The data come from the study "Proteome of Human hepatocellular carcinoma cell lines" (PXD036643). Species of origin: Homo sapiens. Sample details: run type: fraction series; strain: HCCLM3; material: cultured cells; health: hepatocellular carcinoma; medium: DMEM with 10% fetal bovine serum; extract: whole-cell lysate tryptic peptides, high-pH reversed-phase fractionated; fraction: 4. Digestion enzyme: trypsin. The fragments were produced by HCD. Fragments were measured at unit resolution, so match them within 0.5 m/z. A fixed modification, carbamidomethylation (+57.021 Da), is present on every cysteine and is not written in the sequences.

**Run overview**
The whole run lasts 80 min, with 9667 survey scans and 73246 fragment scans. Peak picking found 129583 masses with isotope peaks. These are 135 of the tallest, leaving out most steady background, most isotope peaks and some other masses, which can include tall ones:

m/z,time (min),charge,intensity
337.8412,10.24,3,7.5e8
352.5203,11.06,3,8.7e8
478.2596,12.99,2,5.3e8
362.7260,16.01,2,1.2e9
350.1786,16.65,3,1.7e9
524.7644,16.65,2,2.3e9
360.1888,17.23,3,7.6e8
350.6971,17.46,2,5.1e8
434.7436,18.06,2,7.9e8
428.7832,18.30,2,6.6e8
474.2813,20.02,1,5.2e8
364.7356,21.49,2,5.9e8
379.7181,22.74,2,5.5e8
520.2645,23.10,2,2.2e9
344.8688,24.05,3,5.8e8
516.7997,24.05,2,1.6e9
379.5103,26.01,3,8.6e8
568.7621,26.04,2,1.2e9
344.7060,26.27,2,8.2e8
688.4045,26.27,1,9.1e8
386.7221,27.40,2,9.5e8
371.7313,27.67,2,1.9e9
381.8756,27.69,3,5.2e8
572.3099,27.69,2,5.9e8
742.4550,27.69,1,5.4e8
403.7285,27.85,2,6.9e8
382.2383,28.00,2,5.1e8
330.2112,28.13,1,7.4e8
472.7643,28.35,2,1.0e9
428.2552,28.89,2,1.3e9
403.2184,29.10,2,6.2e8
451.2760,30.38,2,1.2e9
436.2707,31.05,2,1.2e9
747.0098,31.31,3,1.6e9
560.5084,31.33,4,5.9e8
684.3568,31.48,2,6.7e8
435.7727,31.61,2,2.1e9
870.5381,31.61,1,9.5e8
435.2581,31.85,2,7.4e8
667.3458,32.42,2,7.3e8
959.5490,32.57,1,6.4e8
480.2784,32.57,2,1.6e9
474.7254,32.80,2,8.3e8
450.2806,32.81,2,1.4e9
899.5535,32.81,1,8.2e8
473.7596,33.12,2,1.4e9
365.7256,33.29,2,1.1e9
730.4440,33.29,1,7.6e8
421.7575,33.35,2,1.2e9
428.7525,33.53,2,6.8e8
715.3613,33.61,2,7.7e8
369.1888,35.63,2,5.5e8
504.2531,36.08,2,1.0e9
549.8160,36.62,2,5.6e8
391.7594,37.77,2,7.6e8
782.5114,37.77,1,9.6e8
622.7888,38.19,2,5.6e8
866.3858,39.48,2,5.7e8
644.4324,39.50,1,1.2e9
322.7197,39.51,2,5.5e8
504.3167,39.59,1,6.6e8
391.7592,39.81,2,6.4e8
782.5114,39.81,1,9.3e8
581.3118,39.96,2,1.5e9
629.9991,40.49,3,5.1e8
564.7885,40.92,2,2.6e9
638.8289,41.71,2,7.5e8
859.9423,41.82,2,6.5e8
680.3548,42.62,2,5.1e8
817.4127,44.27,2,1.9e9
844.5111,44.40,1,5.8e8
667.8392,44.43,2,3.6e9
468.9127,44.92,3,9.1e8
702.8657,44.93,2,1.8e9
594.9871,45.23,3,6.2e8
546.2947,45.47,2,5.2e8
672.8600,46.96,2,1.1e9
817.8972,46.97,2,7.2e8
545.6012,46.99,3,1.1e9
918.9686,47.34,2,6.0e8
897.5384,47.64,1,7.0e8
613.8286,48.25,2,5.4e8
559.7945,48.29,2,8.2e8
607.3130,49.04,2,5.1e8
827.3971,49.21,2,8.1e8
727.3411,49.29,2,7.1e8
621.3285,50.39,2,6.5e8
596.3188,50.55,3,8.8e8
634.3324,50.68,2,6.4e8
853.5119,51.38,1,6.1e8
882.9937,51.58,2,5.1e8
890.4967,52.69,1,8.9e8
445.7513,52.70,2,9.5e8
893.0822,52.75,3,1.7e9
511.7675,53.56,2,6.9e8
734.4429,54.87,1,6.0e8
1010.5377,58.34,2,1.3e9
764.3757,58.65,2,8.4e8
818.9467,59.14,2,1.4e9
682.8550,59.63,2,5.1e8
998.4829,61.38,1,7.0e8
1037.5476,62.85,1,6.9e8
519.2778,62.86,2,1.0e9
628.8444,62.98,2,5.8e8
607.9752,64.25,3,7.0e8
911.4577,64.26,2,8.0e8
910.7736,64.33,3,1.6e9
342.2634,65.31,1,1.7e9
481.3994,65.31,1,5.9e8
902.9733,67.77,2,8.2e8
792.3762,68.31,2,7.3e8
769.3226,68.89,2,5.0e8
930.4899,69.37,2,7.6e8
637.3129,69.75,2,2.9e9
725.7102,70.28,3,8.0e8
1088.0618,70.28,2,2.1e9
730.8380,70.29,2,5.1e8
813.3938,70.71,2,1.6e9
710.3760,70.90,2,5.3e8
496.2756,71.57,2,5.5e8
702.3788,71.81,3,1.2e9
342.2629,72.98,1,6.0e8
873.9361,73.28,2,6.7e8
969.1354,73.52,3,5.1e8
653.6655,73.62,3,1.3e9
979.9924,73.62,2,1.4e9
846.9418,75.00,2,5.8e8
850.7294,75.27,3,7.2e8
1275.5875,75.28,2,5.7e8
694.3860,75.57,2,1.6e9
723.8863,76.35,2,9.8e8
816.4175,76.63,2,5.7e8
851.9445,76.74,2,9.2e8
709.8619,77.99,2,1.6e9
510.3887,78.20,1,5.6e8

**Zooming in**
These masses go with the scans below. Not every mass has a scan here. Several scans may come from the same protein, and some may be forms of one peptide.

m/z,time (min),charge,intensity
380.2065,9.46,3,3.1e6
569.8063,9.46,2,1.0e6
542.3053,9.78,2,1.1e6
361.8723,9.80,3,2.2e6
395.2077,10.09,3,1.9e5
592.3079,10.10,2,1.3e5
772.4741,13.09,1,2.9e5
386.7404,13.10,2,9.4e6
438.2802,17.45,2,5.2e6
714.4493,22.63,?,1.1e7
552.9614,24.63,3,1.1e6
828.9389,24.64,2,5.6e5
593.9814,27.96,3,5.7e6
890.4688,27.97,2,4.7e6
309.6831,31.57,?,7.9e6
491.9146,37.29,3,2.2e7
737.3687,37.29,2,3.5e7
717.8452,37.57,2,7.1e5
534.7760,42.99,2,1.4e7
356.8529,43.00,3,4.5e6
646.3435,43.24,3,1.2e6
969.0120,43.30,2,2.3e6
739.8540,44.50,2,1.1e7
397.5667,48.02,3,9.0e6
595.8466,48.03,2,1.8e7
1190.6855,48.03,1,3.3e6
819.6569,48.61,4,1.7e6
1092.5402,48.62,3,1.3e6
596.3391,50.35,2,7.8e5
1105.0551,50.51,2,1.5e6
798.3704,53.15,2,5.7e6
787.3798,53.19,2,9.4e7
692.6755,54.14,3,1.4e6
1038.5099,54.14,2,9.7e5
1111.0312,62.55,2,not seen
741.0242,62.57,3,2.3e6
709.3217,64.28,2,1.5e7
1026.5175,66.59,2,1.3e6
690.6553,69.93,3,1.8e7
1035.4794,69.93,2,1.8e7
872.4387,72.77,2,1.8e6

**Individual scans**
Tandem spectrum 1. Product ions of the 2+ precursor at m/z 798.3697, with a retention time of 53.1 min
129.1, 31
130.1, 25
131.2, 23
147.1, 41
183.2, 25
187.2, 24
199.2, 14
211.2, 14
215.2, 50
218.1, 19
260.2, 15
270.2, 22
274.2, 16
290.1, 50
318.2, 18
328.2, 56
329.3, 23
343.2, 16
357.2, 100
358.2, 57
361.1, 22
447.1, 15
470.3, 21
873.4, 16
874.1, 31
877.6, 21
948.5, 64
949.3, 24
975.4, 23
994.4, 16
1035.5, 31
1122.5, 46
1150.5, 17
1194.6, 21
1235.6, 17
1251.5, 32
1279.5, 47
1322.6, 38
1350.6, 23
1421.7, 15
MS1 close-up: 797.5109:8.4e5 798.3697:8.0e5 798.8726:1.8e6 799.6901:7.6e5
Top hit: LCSLFYTNEEVAK with a sodium ion in place of a proton (+21.982 Da) (unlocalised) (90%)
From: Matrin-3 (MATR3, P43243)
What each peak is: 1279.5 is b10, 1122.5 is y9, 147.1 is y1, 1322.6 is y11, 129.1 is y1-H2O, 975.4 is y8, 361.1 is b3, 218.1 is y2, 1235.6 is y10, 1150.5 is b9, 274.2 is b2, 343.2 is b3-H2O

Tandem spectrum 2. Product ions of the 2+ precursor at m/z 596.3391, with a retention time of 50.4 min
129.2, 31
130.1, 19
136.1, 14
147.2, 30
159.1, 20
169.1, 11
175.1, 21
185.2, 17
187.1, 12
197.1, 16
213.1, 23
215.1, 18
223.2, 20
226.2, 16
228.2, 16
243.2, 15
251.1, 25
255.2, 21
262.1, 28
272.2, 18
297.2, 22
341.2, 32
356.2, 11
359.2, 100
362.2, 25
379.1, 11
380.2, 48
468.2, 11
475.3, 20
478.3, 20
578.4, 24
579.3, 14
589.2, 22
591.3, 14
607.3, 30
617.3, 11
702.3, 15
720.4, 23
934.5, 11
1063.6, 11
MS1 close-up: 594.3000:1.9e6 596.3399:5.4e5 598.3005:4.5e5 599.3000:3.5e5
Top hit: ELHINLIPN(+0.98)K (95%)
From: Heat shock protein HSP 90-alpha (HSP90AA1, P07900) (or a close relative)
What each peak is: 359.2 is y3, 380.2 is b3, 341.2 is y3-H2O, 129.2 is y1-H2O, 607.3 is b5, 147.2 is y1, 262.1 is y2, 362.2 is b3-H2O, 720.4 is b6, 589.2 is b5-H2O, 475.3 is b4-H2O or y8++, 215.1 is a2, 702.3 is b6-H2O, 243.2 is b2

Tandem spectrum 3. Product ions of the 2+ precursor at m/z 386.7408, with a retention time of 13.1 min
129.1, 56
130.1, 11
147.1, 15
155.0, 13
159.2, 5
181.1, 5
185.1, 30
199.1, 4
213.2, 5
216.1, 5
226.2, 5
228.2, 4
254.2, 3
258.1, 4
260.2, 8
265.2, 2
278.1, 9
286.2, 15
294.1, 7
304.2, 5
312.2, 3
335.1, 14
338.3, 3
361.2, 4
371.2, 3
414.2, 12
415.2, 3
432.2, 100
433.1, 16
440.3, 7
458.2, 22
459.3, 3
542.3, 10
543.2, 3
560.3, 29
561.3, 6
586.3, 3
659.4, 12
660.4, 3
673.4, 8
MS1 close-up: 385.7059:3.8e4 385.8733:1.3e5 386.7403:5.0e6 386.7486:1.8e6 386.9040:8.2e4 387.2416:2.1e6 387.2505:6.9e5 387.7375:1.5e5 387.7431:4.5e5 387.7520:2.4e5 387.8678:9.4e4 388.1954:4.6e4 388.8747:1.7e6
Top hit: IVKPGMK (99%)
From: Nucleoprotein TPR (TPR, P12270)
What each peak is: 432.2 is y4, 129.1 is y1-H2O, 185.1 is a2, 560.3 is y5, 433.1 is y4 iso1, 147.1 is y1, 335.1 is y3, 659.4 is y6, 414.2 is y4-H2O, 542.3 is y5-H2O, 278.1 is y2, 260.2 is y2-H2O, 561.3 is y5 iso1, 213.2 is b2, 660.4 is y6 iso1

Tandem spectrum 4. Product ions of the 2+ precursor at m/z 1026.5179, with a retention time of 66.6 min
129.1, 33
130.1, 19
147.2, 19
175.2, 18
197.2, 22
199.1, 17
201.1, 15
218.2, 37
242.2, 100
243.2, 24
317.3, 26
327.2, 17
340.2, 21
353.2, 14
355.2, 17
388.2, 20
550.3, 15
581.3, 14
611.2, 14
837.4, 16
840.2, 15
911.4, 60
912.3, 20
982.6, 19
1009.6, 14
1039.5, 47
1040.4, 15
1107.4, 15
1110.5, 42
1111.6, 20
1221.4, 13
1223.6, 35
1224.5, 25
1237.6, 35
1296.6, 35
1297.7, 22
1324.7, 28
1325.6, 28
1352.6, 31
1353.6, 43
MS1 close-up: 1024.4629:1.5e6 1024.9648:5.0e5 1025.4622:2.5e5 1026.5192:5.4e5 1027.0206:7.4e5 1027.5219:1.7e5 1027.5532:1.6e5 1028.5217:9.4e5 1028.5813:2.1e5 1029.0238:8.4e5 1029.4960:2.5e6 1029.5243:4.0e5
Top hit: unknown

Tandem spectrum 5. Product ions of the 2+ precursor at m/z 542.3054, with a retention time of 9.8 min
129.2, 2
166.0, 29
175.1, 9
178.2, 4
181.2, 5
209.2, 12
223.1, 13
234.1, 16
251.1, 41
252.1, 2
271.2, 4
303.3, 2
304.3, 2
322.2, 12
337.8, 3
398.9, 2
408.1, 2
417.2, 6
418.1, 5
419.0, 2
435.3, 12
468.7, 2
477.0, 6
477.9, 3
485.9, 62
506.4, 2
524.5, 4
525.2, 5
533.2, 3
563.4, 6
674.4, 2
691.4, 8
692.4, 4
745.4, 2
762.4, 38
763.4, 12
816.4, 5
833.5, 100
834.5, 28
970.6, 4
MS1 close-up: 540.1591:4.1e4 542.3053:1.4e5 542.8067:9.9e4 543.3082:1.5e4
Top hit: IHAAQKPYR (99%)
From: Zinc finger protein 668 (ZNF668, Q96K58)
What each peak is: 833.5 is y7, 485.9 is y8++, 251.1 is b2, 762.4 is y6, 834.5 is y7 iso1, 234.1 is b2-NH3, 223.1 is a2, 322.2 is b3, 435.3 is y3, 763.4 is y6 iso1, 175.1 is y1, 691.4 is y5, 563.4 is y4, 816.4 is y7-NH3, 970.6 is y8, 692.4 is y5 iso1, 745.4 is y6-NH3, 674.4 is y5-NH3

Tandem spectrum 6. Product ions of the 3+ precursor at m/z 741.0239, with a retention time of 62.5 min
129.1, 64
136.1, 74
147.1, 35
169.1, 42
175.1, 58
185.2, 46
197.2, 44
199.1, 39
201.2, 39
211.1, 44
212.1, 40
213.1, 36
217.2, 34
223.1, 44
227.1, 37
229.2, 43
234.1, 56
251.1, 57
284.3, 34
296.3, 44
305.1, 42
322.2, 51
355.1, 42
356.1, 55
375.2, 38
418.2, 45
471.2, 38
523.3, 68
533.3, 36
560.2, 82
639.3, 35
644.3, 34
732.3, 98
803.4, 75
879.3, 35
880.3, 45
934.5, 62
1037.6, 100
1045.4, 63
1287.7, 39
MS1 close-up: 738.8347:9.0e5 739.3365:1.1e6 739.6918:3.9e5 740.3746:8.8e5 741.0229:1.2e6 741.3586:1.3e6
Top hit: KHELMQYDLEMAAQDLASK (99%)
From: Sorting nexin-4 (SNX4, O95219)
What each peak is: 732.3 is y7, 803.4 is y8, 136.1 is Y immonium, 1045.4 is b8, 934.5 is y9, 234.1 is y2, 418.2 is y4, 305.1 is y3, 1287.7 is b10, 533.3 is y5, 639.3 is b5, 147.1 is y1, 644.3 is b10++

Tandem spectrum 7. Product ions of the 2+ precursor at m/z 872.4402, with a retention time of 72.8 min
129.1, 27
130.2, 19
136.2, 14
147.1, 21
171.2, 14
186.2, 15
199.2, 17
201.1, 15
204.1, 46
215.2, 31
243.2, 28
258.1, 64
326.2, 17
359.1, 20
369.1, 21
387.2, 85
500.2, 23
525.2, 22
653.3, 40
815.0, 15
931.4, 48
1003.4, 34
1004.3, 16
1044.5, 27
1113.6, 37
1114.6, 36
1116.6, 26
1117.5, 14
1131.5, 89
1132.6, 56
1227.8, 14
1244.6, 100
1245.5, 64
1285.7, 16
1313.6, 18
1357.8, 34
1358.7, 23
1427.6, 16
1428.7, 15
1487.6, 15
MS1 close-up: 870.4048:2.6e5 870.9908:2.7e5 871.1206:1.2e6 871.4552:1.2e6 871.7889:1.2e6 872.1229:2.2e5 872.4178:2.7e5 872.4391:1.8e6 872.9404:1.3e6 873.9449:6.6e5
Top hit: SGIEILSLYDAENLGK with a sodium ion in place of a proton (+21.982 Da) (unlocalised) (90%)
From: Long-chain-fatty-acid--CoA ligase 5 (ACSL5, Q9ULC5)
What each peak is: 1244.6 is y11, 1131.5 is y10, 387.2 is b4, 1245.5 is y11 iso1, 258.1 is b3, 1132.6 is y10 iso1, 931.4 is y8, 204.1 is y2, 1113.6 is b10, 1357.8 is y12, 1044.5 is y9, 129.1 is y1-H2O, 500.2 is b5, 1358.7 is y12 iso1, 369.1 is b4-H2O, 147.1 is y1, 359.1 is a4, 1313.6 is b12, 1427.6 is b13, 186.2 is y2-H2O, 1428.7 is b13 iso1, 136.2 is Y immonium

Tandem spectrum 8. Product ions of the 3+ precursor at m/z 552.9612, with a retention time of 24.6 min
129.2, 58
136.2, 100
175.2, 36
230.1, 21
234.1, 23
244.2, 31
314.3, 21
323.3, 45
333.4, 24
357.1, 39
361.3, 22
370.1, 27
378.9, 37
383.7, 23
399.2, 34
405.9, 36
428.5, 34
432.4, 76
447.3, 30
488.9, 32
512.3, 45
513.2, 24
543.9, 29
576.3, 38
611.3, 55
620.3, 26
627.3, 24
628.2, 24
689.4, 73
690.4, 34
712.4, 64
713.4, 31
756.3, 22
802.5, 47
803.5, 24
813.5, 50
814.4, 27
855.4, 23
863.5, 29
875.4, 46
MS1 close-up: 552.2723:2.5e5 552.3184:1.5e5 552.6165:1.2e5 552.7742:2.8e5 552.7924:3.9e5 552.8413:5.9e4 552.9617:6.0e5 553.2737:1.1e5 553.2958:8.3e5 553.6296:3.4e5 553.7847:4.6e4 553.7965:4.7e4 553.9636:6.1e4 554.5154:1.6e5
Top hit: KTHTCQVIIENVSK (99%)
From: Zinc finger protein 280C (ZNF280C, Q8ND82)
What each peak is: 689.4 is y6, 712.4 is b12++, 129.2 is y1-H2O, 802.5 is y7, 576.3 is y5, 378.9 is b6++, 428.5 is b7++, 690.4 is y6 iso1, 447.3 is y4, 803.5 is y7 iso1, 333.4 is y3, 234.1 is y2, 855.4 is b7, 361.3 is b9+++, 230.1 is b2

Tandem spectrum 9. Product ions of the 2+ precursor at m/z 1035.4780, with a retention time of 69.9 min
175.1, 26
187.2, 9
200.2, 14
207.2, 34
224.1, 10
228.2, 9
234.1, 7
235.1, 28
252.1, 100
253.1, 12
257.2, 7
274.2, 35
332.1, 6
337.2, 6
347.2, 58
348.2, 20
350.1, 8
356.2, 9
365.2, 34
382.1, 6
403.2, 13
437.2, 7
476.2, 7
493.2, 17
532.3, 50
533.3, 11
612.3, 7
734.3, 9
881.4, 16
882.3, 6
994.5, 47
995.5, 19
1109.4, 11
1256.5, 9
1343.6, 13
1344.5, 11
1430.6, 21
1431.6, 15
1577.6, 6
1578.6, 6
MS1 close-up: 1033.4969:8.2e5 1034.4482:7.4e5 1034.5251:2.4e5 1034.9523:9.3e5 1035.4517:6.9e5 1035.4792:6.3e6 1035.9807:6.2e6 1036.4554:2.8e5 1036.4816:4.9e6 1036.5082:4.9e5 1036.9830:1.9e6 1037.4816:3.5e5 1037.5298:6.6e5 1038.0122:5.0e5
Top hit: HNIQFSSFDIFSDEEVR (99%)
From: Glutaredoxin-3 (GLRX3, O76003)
What each peak is: 252.1 is b2, 347.2 is b3-H2O, 532.3 is y4, 994.5 is y8, 274.2 is y2, 365.2 is b3, 235.1 is b2-NH3, 175.1 is y1, 1430.6 is y12, 995.5 is y8 iso1, 493.2 is b4, 881.4 is y7, 1431.6 is y12 iso1, 1343.6 is y11, 403.2 is y3, 1344.5 is y11 iso1, 1109.4 is y9, 533.3 is y4 iso1, 224.1 is a2, 1256.5 is y10, 734.3 is y6, 612.3 is a5, 476.2 is b4-NH3, 257.2 is y2-NH3, 234.1 is b2-H2O, 1578.6 is y13 iso1, 882.3 is y7 iso1, 1577.6 is y13, 337.2 is a3

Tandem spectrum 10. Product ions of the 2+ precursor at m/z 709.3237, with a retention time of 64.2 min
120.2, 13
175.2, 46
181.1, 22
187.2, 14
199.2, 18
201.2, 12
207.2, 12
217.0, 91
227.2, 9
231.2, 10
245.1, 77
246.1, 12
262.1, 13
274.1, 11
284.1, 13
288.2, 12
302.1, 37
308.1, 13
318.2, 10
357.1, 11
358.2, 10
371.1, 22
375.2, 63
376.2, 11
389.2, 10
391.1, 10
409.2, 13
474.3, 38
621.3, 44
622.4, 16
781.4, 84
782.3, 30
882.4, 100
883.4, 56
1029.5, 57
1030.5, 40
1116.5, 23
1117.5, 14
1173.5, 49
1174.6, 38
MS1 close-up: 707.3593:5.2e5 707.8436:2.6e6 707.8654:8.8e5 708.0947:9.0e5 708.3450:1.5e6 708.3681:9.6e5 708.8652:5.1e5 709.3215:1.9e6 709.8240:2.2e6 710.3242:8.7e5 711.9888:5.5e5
Top hit: DEGSFTCFVSIR (99%)
From: CD276 antigen (CD276, Q5ZPR3)
What each peak is: 882.4 is y7, 217.0 is a2, 781.4 is y6, 245.1 is b2, 375.2 is y3, 1029.5 is y8, 883.4 is y7 iso1, 1173.5 is y10, 175.2 is y1, 621.3 is y5, 1030.5 is y8 iso1, 1174.6 is y10 iso1, 474.3 is y4, 302.1 is b3, 782.3 is y6 iso1, 1116.5 is y9, 371.1 is b4-H2O, 622.4 is y5 iso1, 1117.5 is y9 iso1, 284.1 is b3-H2O, 120.2 is F immonium, 288.2 is y2, 357.1 is y3-H2O, 274.1 is a3, 376.2 is y3 iso1, 391.1 is y6++, 389.2 is b4, 227.2 is b2-H2O

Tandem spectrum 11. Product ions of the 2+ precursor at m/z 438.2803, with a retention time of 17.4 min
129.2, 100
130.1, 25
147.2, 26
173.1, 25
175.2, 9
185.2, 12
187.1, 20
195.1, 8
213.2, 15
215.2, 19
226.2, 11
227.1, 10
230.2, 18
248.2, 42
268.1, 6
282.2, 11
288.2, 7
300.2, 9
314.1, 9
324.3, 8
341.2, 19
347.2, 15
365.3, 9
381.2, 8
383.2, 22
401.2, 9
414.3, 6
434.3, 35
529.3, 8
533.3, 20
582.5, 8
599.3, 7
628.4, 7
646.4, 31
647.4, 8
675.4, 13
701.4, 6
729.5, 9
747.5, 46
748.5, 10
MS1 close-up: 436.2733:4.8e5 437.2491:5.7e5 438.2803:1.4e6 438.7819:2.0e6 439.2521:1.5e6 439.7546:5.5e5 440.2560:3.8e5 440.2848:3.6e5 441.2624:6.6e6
Top hit: KTLVSVTK (99%)
From: Heat shock protein HSP 90-alpha (HSP90AA1, P07900) (or a close relative)
What each peak is: 129.2 is y1-H2O, 747.5 is y7, 248.2 is y2, 434.3 is y4, 646.4 is y6, 147.2 is y1, 533.3 is y5, 230.2 is b2, 347.2 is y3, 213.2 is b2-NH3, 748.5 is y7 iso1, 729.5 is b7, 365.3 is b7++ or y7-H2O++, 529.3 is b5, 647.4 is y6 iso1, 414.3 is a4, 701.4 is a7

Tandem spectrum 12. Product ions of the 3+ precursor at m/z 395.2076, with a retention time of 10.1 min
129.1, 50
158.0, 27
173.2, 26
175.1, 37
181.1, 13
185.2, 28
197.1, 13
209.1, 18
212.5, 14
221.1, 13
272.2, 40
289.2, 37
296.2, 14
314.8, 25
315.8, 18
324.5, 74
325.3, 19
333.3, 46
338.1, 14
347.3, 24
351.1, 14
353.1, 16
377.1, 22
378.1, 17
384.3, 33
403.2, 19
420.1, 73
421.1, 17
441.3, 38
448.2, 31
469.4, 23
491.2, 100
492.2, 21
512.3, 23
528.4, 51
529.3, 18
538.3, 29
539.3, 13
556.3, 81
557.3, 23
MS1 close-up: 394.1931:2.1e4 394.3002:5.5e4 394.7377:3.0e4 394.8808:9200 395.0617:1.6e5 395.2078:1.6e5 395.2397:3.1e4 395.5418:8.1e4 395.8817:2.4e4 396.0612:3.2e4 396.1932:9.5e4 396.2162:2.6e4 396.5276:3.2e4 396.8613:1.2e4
Top hit: QR(+28.03)GVSHAMGGR (85%); alternatively another sequence or form (15%)
From: Nucleoprotein TPR (TPR, P12270)
What each peak is: 491.2 is y5, 556.3 is b5, 420.1 is y4, 528.4 is y10++, 289.2 is y3, 175.1 is y1, 448.2 is b8++, 538.3 is b5-H2O, 314.8 is y6++, 347.3 is b6++, 557.3 is b5 iso1, 469.4 is b4, 492.2 is y5 iso1, 403.2 is y4-NH3, 421.1 is y4 iso1, 296.2 is b2-NH3, 539.3 is b5-H2O iso1

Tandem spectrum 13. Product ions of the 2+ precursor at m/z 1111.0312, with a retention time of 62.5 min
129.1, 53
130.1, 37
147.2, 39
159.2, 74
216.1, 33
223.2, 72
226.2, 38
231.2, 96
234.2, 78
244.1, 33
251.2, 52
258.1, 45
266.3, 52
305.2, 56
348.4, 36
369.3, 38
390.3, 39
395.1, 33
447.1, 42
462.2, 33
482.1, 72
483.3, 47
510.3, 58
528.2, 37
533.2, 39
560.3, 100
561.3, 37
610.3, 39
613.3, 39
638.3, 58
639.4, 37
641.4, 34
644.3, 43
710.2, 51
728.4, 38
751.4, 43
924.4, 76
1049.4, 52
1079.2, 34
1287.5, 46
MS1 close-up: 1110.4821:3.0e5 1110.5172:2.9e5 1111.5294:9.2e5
Same neutral mass as scan 6, at another charge and at about the same time. The peaks in common include that scan's b10, y1, y2 and y3.
Top hit: KHELMQYDLEMAAQDLASK (99%)
From: Sorting nexin-4 (SNX4, O95219)
What each peak is: 234.2 is y2, 305.2 is y3, 129.1 is y1-H2O, 266.3 is b2, 1287.5 is b10, 644.3 is b10++ or y6-NH3, 147.2 is y1, 395.1 is b3

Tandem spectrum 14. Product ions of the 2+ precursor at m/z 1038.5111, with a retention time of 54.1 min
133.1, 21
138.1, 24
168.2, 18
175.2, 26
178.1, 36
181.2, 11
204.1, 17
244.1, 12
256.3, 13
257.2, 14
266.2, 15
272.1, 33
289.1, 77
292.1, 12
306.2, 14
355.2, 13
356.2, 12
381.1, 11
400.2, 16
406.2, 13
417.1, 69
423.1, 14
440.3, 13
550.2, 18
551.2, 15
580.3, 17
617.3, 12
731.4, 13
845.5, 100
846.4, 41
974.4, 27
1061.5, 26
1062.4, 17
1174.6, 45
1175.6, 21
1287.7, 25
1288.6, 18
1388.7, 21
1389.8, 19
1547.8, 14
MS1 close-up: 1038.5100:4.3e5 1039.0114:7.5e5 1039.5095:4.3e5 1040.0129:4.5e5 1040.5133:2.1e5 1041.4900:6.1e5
Top hit: CQQLSATILTDHQYLER (98%)
From: Protection of telomeres protein 1 (POT1, Q9NUX5)
What each peak is: 845.5 is y6, 289.1 is b2, 417.1 is b3, 1174.6 is y9, 846.4 is y6 iso1, 272.1 is b2-NH3, 1061.5 is y8, 175.2 is y1, 1287.7 is y10, 1388.7 is y11, 133.1 is a1, 1175.6 is y9 iso1, 1389.8 is y11 iso1, 1288.6 is y10 iso1, 1062.4 is y8 iso1, 580.3 is y4, 400.2 is y3-NH3 or b3-NH3, 617.3 is b5

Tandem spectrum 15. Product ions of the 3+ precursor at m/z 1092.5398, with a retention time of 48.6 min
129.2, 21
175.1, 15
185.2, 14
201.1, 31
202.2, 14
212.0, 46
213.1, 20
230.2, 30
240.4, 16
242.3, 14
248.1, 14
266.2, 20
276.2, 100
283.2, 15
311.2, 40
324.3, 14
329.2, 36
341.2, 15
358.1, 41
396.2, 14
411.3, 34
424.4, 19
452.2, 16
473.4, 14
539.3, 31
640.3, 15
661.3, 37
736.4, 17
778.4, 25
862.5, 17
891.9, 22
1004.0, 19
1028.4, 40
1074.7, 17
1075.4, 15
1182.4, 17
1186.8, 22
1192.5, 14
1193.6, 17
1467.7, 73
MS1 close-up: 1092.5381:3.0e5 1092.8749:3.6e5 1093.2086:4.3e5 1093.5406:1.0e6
Top hit: QTVIQDPMPMEPQGQKPLASAHLTSAAGDTR (90%)
From: Golgi-specific brefeldin A-resistance guanine nucleotide exchange factor 1 (GBF1, Q92538)
What each peak is: 276.2 is y2, 1467.7 is y15, 212.0 is b2-H2O, 1028.4 is y10, 311.2 is b3-H2O, 329.2 is b3, 230.2 is b2, 778.4 is y8, 1186.8 is y12, 1004.0 is y20++, 424.4 is b4-H2O, 862.5 is y17++, 1182.4 is y23++, 175.1 is y1

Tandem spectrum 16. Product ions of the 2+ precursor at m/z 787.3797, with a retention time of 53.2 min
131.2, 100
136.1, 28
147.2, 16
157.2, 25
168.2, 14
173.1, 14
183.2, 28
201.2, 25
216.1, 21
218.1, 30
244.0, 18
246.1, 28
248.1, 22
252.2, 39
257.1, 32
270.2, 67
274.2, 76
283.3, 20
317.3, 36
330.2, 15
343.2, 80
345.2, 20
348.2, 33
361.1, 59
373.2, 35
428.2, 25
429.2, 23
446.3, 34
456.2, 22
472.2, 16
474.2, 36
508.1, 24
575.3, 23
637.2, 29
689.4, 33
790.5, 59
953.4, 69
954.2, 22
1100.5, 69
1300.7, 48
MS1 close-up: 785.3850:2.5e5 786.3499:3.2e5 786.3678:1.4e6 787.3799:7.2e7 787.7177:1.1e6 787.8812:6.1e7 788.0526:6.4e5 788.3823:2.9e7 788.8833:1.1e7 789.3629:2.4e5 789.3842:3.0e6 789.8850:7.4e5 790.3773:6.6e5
Relative to scan 1, this peptide measures about 21.98 Da lighter. Recurring here: scan 1's b2, b3, y1 and y2. Moved by the same mass: scan 1's y8 to 953.4, y9 to 1100.5, y11 to 1300.7.
Top hit: LCSLFYTNEEVAK (99%)
From: Matrin-3 (MATR3, P43243)
What each peak is: 343.2 is b3-H2O, 274.2 is b2, 1100.5 is y9, 953.4 is y8, 790.5 is y7, 361.1 is b3, 1300.7 is y11, 474.2 is b4, 317.3 is y3, 446.3 is y4, 689.4 is y6, 218.1 is y2, 136.1 is Y immonium, 246.1 is a2, 201.2 is y2-NH3, 428.2 is y4-H2O, 575.3 is y5, 456.2 is b4-H2O, 954.2 is y8 iso1, 345.2 is y6++, 147.2 is y1

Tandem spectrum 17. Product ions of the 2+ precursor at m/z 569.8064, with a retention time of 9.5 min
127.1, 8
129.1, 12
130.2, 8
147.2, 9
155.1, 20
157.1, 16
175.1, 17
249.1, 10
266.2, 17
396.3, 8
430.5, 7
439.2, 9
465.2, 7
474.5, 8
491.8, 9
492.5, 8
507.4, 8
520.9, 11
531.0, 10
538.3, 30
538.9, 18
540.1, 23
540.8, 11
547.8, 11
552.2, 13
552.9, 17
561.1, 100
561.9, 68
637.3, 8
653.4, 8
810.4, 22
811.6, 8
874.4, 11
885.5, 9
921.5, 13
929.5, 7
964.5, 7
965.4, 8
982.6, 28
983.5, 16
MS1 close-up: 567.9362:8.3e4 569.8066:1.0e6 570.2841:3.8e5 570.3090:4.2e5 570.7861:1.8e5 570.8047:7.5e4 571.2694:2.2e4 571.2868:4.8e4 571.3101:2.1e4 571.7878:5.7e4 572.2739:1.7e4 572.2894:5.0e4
Top hit: RPGIGATHSSR (99%)
From: Small ribosomal subunit protein uS19 (RPS15, P62841)
What each peak is: 561.1 is precursor-H2O++, 982.6 is y10, 810.4 is y8-H2O, 175.1 is y1, 157.1 is y1-H2O, 983.5 is y10 iso1, 552.2 is b6, 129.1 is a1, 885.5 is y9, 491.8 is y10++, 439.2 is b9++, 811.6 is y8-H2O iso1, 653.4 is b7, 396.3 is a4, 965.4 is y10-NH3

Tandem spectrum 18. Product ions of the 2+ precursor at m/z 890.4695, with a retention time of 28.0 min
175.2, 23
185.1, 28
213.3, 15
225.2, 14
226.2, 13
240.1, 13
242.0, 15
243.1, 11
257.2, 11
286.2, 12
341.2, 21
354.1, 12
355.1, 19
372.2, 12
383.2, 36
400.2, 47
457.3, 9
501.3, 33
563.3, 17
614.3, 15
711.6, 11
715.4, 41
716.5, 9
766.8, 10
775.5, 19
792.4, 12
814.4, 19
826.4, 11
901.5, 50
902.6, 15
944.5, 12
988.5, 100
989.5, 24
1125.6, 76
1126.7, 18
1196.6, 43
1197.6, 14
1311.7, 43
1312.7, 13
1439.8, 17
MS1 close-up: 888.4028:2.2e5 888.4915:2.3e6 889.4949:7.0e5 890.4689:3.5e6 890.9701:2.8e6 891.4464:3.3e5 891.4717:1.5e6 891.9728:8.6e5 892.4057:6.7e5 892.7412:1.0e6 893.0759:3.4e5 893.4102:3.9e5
Top hit: VLQQDAHSSVTITPQR (99%)
From: CD276 antigen (CD276, Q5ZPR3)
What each peak is: 988.5 is y9, 1125.6 is y10, 901.5 is y8, 400.2 is y3, 1311.7 is y12, 1196.6 is y11, 715.4 is y6, 383.2 is y3-NH3, 501.3 is y4, 185.1 is a2, 989.5 is y9 iso1, 175.2 is y1, 341.2 is b3, 814.4 is y7, 775.5 is y14-H2O++ or b7-NH3, 1126.7 is y10 iso1, 563.3 is y10++, 1439.8 is y13, 902.6 is y8 iso1, 213.3 is b2, 614.3 is y5, 1197.6 is y11 iso1, 1312.7 is y12 iso1, 792.4 is b7, 286.2 is y2-NH3, 711.6 is y13-H2O++, 716.5 is y6 iso1

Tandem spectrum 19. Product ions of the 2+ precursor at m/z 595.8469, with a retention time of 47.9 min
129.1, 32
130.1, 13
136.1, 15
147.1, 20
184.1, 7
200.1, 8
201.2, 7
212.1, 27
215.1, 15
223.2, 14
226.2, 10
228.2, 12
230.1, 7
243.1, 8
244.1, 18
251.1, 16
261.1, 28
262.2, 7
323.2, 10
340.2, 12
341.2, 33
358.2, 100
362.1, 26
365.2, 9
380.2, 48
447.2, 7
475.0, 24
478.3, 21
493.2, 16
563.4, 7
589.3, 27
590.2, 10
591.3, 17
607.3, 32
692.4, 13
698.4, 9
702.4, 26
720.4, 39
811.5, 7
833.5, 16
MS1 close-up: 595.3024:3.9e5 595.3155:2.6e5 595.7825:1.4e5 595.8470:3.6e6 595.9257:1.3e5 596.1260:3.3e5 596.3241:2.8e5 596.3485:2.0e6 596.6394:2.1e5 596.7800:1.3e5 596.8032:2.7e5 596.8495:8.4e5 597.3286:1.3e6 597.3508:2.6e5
Against scan 2, this peptide measures about 0.98 Da lighter. The peaks in common include that scan's b2, b3, b5, b6 and y1.
Top hit: ELHINLIPNK (99%)
From: Heat shock protein HSP 90-alpha (HSP90AA1, P07900) (or a close relative)
What each peak is: 358.2 is y3, 380.2 is b3, 720.4 is b6, 129.1 is y1-H2O, 607.3 is b5, 261.1 is y2, 589.3 is b5-H2O, 702.4 is b6-H2O, 362.1 is b3-H2O, 475.0 is y8++, 147.1 is y1, 244.1 is y2-NH3, 493.2 is b4, 833.5 is b7, 215.1 is a2, 692.4 is a6, 340.2 is y3-H2O, 698.4 is y6, 243.1 is b2, 811.5 is y7

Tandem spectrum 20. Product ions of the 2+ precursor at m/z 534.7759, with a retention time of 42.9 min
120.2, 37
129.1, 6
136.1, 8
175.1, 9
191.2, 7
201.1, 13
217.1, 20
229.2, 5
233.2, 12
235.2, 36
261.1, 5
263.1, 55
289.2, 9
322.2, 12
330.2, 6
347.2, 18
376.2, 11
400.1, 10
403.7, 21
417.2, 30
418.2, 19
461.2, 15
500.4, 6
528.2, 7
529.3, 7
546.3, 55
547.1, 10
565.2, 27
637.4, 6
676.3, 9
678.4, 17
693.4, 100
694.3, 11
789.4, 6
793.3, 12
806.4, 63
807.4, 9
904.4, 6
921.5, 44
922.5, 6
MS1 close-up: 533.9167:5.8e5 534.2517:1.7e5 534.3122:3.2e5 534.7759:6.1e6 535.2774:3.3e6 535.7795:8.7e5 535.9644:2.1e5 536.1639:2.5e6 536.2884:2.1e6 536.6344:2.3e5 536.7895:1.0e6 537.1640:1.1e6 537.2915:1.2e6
Top hit: FDLFENRK (99%)
From: Heat shock protein HSP 90-alpha (HSP90AA1, P07900)
What each peak is: 693.4 is y5, 806.4 is y6, 546.3 is y4, 263.1 is b2, 921.5 is y7, 235.2 is a2, 417.2 is y3, 403.7 is y6++, 347.2 is y5++, 461.2 is y7++, 376.2 is b3, 694.3 is y5 iso1, 547.1 is y4 iso1, 807.4 is y6 iso1, 676.3 is y5-NH3, 529.3 is y4-NH3, 528.2 is y4-H2O, 789.4 is y6-NH3, 129.1 is y1-H2O

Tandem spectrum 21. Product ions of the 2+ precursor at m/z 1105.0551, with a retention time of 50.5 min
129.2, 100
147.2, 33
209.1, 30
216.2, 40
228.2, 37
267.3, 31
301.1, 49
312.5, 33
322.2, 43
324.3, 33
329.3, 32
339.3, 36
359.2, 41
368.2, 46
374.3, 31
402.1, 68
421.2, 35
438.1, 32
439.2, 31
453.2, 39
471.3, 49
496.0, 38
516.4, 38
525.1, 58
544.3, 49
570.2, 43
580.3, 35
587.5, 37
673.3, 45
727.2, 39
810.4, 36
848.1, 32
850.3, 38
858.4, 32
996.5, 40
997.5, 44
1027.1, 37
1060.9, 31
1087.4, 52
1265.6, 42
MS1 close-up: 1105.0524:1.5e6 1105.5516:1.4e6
Top hit: SKADNVGSALGPDWHEGLNLK selected as M+1 (99%)
From: Pyridine nucleotide-disulfide oxidoreductase domain-containing protein 1 (PYROXD1, Q8WU10)
What each peak is: 402.1 is b4, 544.3 is y5, 673.3 is y6, 1265.6 is y11, 216.2 is b2, 996.5 is y8, 516.4 is b5, 810.4 is y7, 147.2 is y1, 374.3 is y3

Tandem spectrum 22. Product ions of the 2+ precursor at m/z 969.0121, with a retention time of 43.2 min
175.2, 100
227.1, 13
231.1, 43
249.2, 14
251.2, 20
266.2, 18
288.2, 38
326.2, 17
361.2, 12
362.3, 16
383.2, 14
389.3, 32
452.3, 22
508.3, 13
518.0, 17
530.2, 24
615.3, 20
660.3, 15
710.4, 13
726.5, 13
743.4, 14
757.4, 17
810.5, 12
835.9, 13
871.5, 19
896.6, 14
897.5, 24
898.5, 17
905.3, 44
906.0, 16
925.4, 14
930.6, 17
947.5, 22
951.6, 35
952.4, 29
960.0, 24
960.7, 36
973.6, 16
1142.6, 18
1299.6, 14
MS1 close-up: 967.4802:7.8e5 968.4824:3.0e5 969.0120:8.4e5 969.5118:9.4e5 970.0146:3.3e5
Top hit: KHLEINPDHSIIETLR and a sodium ion in place of a proton (+21.982 Da), position not fixed by the fragments (90%)
From: Heat shock protein HSP 90-alpha (HSP90AA1, P07900)
What each peak is: 175.2 is y1, 905.3 is y15++, 288.2 is y2, 951.6 is y8-NH3 or b8-H2O, 389.3 is y3, 960.0 is precursor-H2O++, 530.2 is b4, 615.3 is a5, 266.2 is b2, 757.4 is b6, 362.3 is b3-NH3, 249.2 is b2-NH3, 710.4 is b12++, 726.5 is y6-H2O, 361.2 is b3-H2O

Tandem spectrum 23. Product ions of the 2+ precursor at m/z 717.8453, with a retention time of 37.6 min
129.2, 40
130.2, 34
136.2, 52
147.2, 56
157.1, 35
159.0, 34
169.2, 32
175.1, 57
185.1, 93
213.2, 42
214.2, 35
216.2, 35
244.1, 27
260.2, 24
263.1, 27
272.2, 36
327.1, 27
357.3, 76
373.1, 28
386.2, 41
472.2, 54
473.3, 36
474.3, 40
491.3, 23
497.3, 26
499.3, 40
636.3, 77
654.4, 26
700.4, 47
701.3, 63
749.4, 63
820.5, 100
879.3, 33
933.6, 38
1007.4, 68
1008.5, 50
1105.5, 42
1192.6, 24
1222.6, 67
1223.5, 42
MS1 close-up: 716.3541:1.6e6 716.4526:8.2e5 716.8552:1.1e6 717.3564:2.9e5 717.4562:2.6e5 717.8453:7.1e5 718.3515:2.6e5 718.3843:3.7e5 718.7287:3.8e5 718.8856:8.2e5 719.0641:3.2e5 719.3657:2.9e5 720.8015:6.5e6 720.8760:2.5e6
Top hit: LVNTPYVDNSYK, carrying a sodium ion in place of a proton (+21.982 Da) at an undetermined site (40%); alternatively another sequence or form (60%)
From: Serine beta-lactamase-like protein LACTB, mitochondrial (LACTB, P83111), if the peptide is right
What each peak is: 185.1 is a2, 1007.4 is y8, 1222.6 is y10, 147.2 is y1, 136.2 is Y immonium, 1008.5 is y8 iso1, 1223.5 is y10 iso1, 213.2 is b2, 129.2 is y1-H2O, 327.1 is b3, 497.3 is a5

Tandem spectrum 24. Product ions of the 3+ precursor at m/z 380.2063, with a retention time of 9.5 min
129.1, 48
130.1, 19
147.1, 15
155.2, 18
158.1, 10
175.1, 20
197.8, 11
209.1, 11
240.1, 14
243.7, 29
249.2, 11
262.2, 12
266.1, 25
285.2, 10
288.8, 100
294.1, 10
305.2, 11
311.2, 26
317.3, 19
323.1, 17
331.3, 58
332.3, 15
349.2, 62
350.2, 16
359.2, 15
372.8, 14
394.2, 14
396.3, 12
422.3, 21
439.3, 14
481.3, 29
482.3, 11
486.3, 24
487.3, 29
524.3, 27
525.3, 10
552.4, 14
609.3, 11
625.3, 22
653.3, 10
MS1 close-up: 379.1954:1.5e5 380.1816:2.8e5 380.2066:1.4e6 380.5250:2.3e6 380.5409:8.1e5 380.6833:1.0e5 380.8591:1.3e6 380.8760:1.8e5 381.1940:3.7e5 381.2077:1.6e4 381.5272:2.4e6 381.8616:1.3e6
The same neutral mass as scan 17, in a different charge state and at about the same time. The peaks in common include scan 17's b6, b7, b9++ and y1.
Top hit: RPGIGATHSSR (99%)
From: Small ribosomal subunit protein uS19 (RPS15, P62841)
What each peak is: 349.2 is y3, 129.1 is a1, 481.3 is b5, 243.7 is y4++, 311.2 is b3, 486.3 is y4, 175.1 is y1, 350.2 is y3 iso1, 439.3 is b9++, 552.4 is b6, 262.2 is y2, 482.3 is b5 iso1, 158.1 is y1-NH3, 294.1 is y5++ or b3-NH3, 653.3 is b7

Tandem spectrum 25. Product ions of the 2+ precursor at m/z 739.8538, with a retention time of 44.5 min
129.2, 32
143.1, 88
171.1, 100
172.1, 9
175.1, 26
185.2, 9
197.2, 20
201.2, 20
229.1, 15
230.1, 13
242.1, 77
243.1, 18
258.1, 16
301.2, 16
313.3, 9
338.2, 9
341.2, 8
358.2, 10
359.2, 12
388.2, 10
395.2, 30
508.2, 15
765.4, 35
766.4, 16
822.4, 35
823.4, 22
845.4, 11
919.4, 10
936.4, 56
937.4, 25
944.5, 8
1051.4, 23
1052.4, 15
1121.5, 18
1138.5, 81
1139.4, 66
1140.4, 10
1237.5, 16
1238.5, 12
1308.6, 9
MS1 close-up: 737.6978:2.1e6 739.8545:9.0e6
Top hit: GLAVSDNGPCLGYR (99%)
From: Long-chain-fatty-acid--CoA ligase 5 (ACSL5, Q9ULC5)
What each peak is: 171.1 is b2, 143.1 is a2, 1138.5 is y10, 242.1 is b3, 1139.4 is y10 iso1, 936.4 is y8, 822.4 is y7, 765.4 is y6, 395.2 is y3, 175.1 is y1, 937.4 is y8 iso1, 1051.4 is y9, 823.4 is y7 iso1, 1121.5 is y10-NH3, 1237.5 is y11, 766.4 is y6 iso1, 508.2 is y4, 1052.4 is y9 iso1, 1238.5 is y11 iso1, 919.4 is y8-NH3, 338.2 is y2, 1308.6 is y12, 313.3 is a4, 341.2 is b4

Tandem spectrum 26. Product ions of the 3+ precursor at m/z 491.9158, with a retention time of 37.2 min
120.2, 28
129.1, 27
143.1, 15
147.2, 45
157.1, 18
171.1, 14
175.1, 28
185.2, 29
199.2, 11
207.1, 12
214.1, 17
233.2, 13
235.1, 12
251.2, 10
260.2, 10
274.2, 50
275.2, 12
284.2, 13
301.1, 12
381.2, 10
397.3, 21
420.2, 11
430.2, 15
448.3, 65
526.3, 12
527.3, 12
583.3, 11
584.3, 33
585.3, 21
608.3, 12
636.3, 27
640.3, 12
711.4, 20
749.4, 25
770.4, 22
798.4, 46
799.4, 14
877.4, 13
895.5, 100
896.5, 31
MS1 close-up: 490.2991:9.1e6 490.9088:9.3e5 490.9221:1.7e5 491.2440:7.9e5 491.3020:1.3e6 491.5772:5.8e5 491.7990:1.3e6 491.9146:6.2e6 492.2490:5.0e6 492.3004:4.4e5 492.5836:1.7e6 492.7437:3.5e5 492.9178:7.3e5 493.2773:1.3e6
Top hit: SSGSFLPSANEHLK (99%)
From: Glutaredoxin-3 (GLRX3, O76003)
What each peak is: 895.5 is y8, 448.3 is y8++, 798.4 is y7, 147.2 is y1, 896.5 is y8 iso1, 175.1 is b2, 129.1 is y1-H2O, 397.3 is y3, 711.4 is y6, 157.1 is b2-H2O, 214.1 is b3-H2O, 799.4 is y7 iso1, 877.4 is y8-H2O, 526.3 is y4, 301.1 is b4-H2O, 640.3 is y5, 199.2 is y3++, 260.2 is y2

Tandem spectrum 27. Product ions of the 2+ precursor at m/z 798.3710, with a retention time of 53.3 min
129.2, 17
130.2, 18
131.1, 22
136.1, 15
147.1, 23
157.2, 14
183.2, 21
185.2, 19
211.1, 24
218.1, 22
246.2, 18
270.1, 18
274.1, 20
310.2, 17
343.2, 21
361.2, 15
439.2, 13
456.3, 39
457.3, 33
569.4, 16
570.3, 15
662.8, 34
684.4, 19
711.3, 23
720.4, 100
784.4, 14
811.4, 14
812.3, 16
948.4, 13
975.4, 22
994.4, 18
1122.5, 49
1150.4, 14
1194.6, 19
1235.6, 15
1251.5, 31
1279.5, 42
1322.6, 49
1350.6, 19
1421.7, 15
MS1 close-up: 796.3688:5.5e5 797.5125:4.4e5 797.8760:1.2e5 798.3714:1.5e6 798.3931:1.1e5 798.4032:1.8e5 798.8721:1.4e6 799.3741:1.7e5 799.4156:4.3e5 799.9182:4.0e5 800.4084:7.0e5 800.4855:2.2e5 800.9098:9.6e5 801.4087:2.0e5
Same precursor as scan 1 and at about the same time. The peaks in common include that scan's b9, b10, y1, y2, y8, y9, y10 and y11.
Top hit: LCSLFYTNEEVAK with a sodium ion in place of a proton (+21.982 Da); the site is not settled (90%)
From: Matrin-3 (MATR3, P43243)
What each peak is: 1122.5 is y9, 1322.6 is y11, 1279.5 is b10, 456.3 is b4-H2O, 1251.5 is a10, 147.1 is y1, 711.3 is y6, 975.4 is y8, 218.1 is y2, 343.2 is b3-H2O, 274.1 is b2, 246.2 is a2, 812.3 is y7, 1235.6 is y10, 361.2 is b3, 136.1 is Y immonium, 784.4 is b6, 1150.4 is b9

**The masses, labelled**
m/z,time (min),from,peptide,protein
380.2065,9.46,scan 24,RPGIGATHSSR,RPS15
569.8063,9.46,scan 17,RPGIGATHSSR,RPS15
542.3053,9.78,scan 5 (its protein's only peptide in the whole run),IHAAQKPYR,ZNF668 (rests on one peptide)
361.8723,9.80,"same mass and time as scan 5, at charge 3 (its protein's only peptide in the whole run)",IHAAQKPYR,ZNF668 (rests on one peptide)
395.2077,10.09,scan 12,QR(+28.03)GVSHAMGGR,TPR
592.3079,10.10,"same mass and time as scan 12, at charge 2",QR(+28.03)GVSHAMGGR,TPR
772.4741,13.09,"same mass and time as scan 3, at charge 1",IVKPGMK,TPR
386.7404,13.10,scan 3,IVKPGMK,TPR
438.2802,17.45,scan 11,KTLVSVTK,HSP90AA1 (or a close relative)
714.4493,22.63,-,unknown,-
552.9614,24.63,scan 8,KTHTCQVIIENVSK,ZNF280C
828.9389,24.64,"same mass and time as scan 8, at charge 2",KTHTCQVIIENVSK,ZNF280C
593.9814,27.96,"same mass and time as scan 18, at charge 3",VLQQDAHSSVTITPQR,CD276
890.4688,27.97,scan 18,VLQQDAHSSVTITPQR,CD276
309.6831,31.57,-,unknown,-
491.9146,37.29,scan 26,SSGSFLPSANEHLK,GLRX3
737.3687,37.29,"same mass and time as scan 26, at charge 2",SSGSFLPSANEHLK,GLRX3
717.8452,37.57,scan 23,LVNTPYVDNSYK + a sodium ion in place of a proton (+21.982 Da) (site open) (only a guess),"LACTB, if the peptide is right"
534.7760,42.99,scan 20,FDLFENRK,HSP90AA1
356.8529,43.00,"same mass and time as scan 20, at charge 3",FDLFENRK,HSP90AA1
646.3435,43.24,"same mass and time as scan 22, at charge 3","KHLEINPDHSIIETLR, carrying a sodium ion in place of a proton (+21.982 Da) at an undetermined site",HSP90AA1
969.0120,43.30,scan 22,"KHLEINPDHSIIETLR, carrying a sodium ion in place of a proton (+21.982 Da) at an undetermined site",HSP90AA1
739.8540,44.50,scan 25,GLAVSDNGPCLGYR,ACSL5
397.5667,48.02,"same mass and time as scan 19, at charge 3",ELHINLIPNK,HSP90AA1 (or a close relative)
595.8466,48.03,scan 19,ELHINLIPNK,HSP90AA1 (or a close relative)
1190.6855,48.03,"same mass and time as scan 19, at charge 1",ELHINLIPNK,HSP90AA1 (or a close relative)
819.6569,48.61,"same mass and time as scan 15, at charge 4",QTVIQDPMPMEPQGQKPLASAHLTSAAGDTR,GBF1
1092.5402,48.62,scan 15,QTVIQDPMPMEPQGQKPLASAHLTSAAGDTR,GBF1
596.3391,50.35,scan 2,ELHINLIPN(+0.98)K,HSP90AA1 (or a close relative)
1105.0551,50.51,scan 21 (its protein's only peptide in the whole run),SKADNVGSALGPDWHEGLNLK selected as M+1,PYROXD1 (rests on one peptide)
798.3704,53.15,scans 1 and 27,LCSLFYTNEEVAK with a sodium ion in place of a proton (+21.982 Da); the site is not settled,MATR3
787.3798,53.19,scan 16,LCSLFYTNEEVAK,MATR3
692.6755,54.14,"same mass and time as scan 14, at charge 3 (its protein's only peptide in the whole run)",CQQLSATILTDHQYLER,POT1 (rests on one peptide)
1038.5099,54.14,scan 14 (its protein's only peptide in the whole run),CQQLSATILTDHQYLER,POT1 (rests on one peptide)
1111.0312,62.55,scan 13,KHELMQYDLEMAAQDLASK,SNX4
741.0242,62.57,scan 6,KHELMQYDLEMAAQDLASK,SNX4
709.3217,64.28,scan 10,DEGSFTCFVSIR,CD276
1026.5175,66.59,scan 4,unknown,-
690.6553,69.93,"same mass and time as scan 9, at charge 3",HNIQFSSFDIFSDEEVR,GLRX3
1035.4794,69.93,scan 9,HNIQFSSFDIFSDEEVR,GLRX3
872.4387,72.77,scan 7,SGIEILSLYDAENLGK with a sodium ion in place of a proton (+21.982 Da); the site is not settled,ACSL5

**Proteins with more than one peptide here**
- Scans 2, 11, 19, 20 and 22: 4 peptides of Heat shock protein HSP 90-alpha (HSP90AA1, P07900). These scans cover residues 75-84, 349-356, 539-546 and 632-647 of its 732 residues. 2 of the peptides could also come from a close relative.
- Scans 3 and 12: 2 peptides of Nucleoprotein TPR (TPR, P12270). These scans cover residues 388-394 and 2344-2354 of its 2363 residues.
- Scans 7 and 25: 2 peptides of Long-chain-fatty-acid--CoA ligase 5 (ACSL5, Q9ULC5). These scans cover residues 84-97 and 226-241 of its 683 residues.
- Scans 9 and 26: 2 peptides of Glutaredoxin-3 (GLRX3, O76003). These scans cover residues 117-130 and 172-188 of its 335 residues.
- Scans 10 and 18: 2 peptides of CD276 antigen (CD276, Q5ZPR3). These scans cover residues 116-127 and 226-241 of its 534 residues.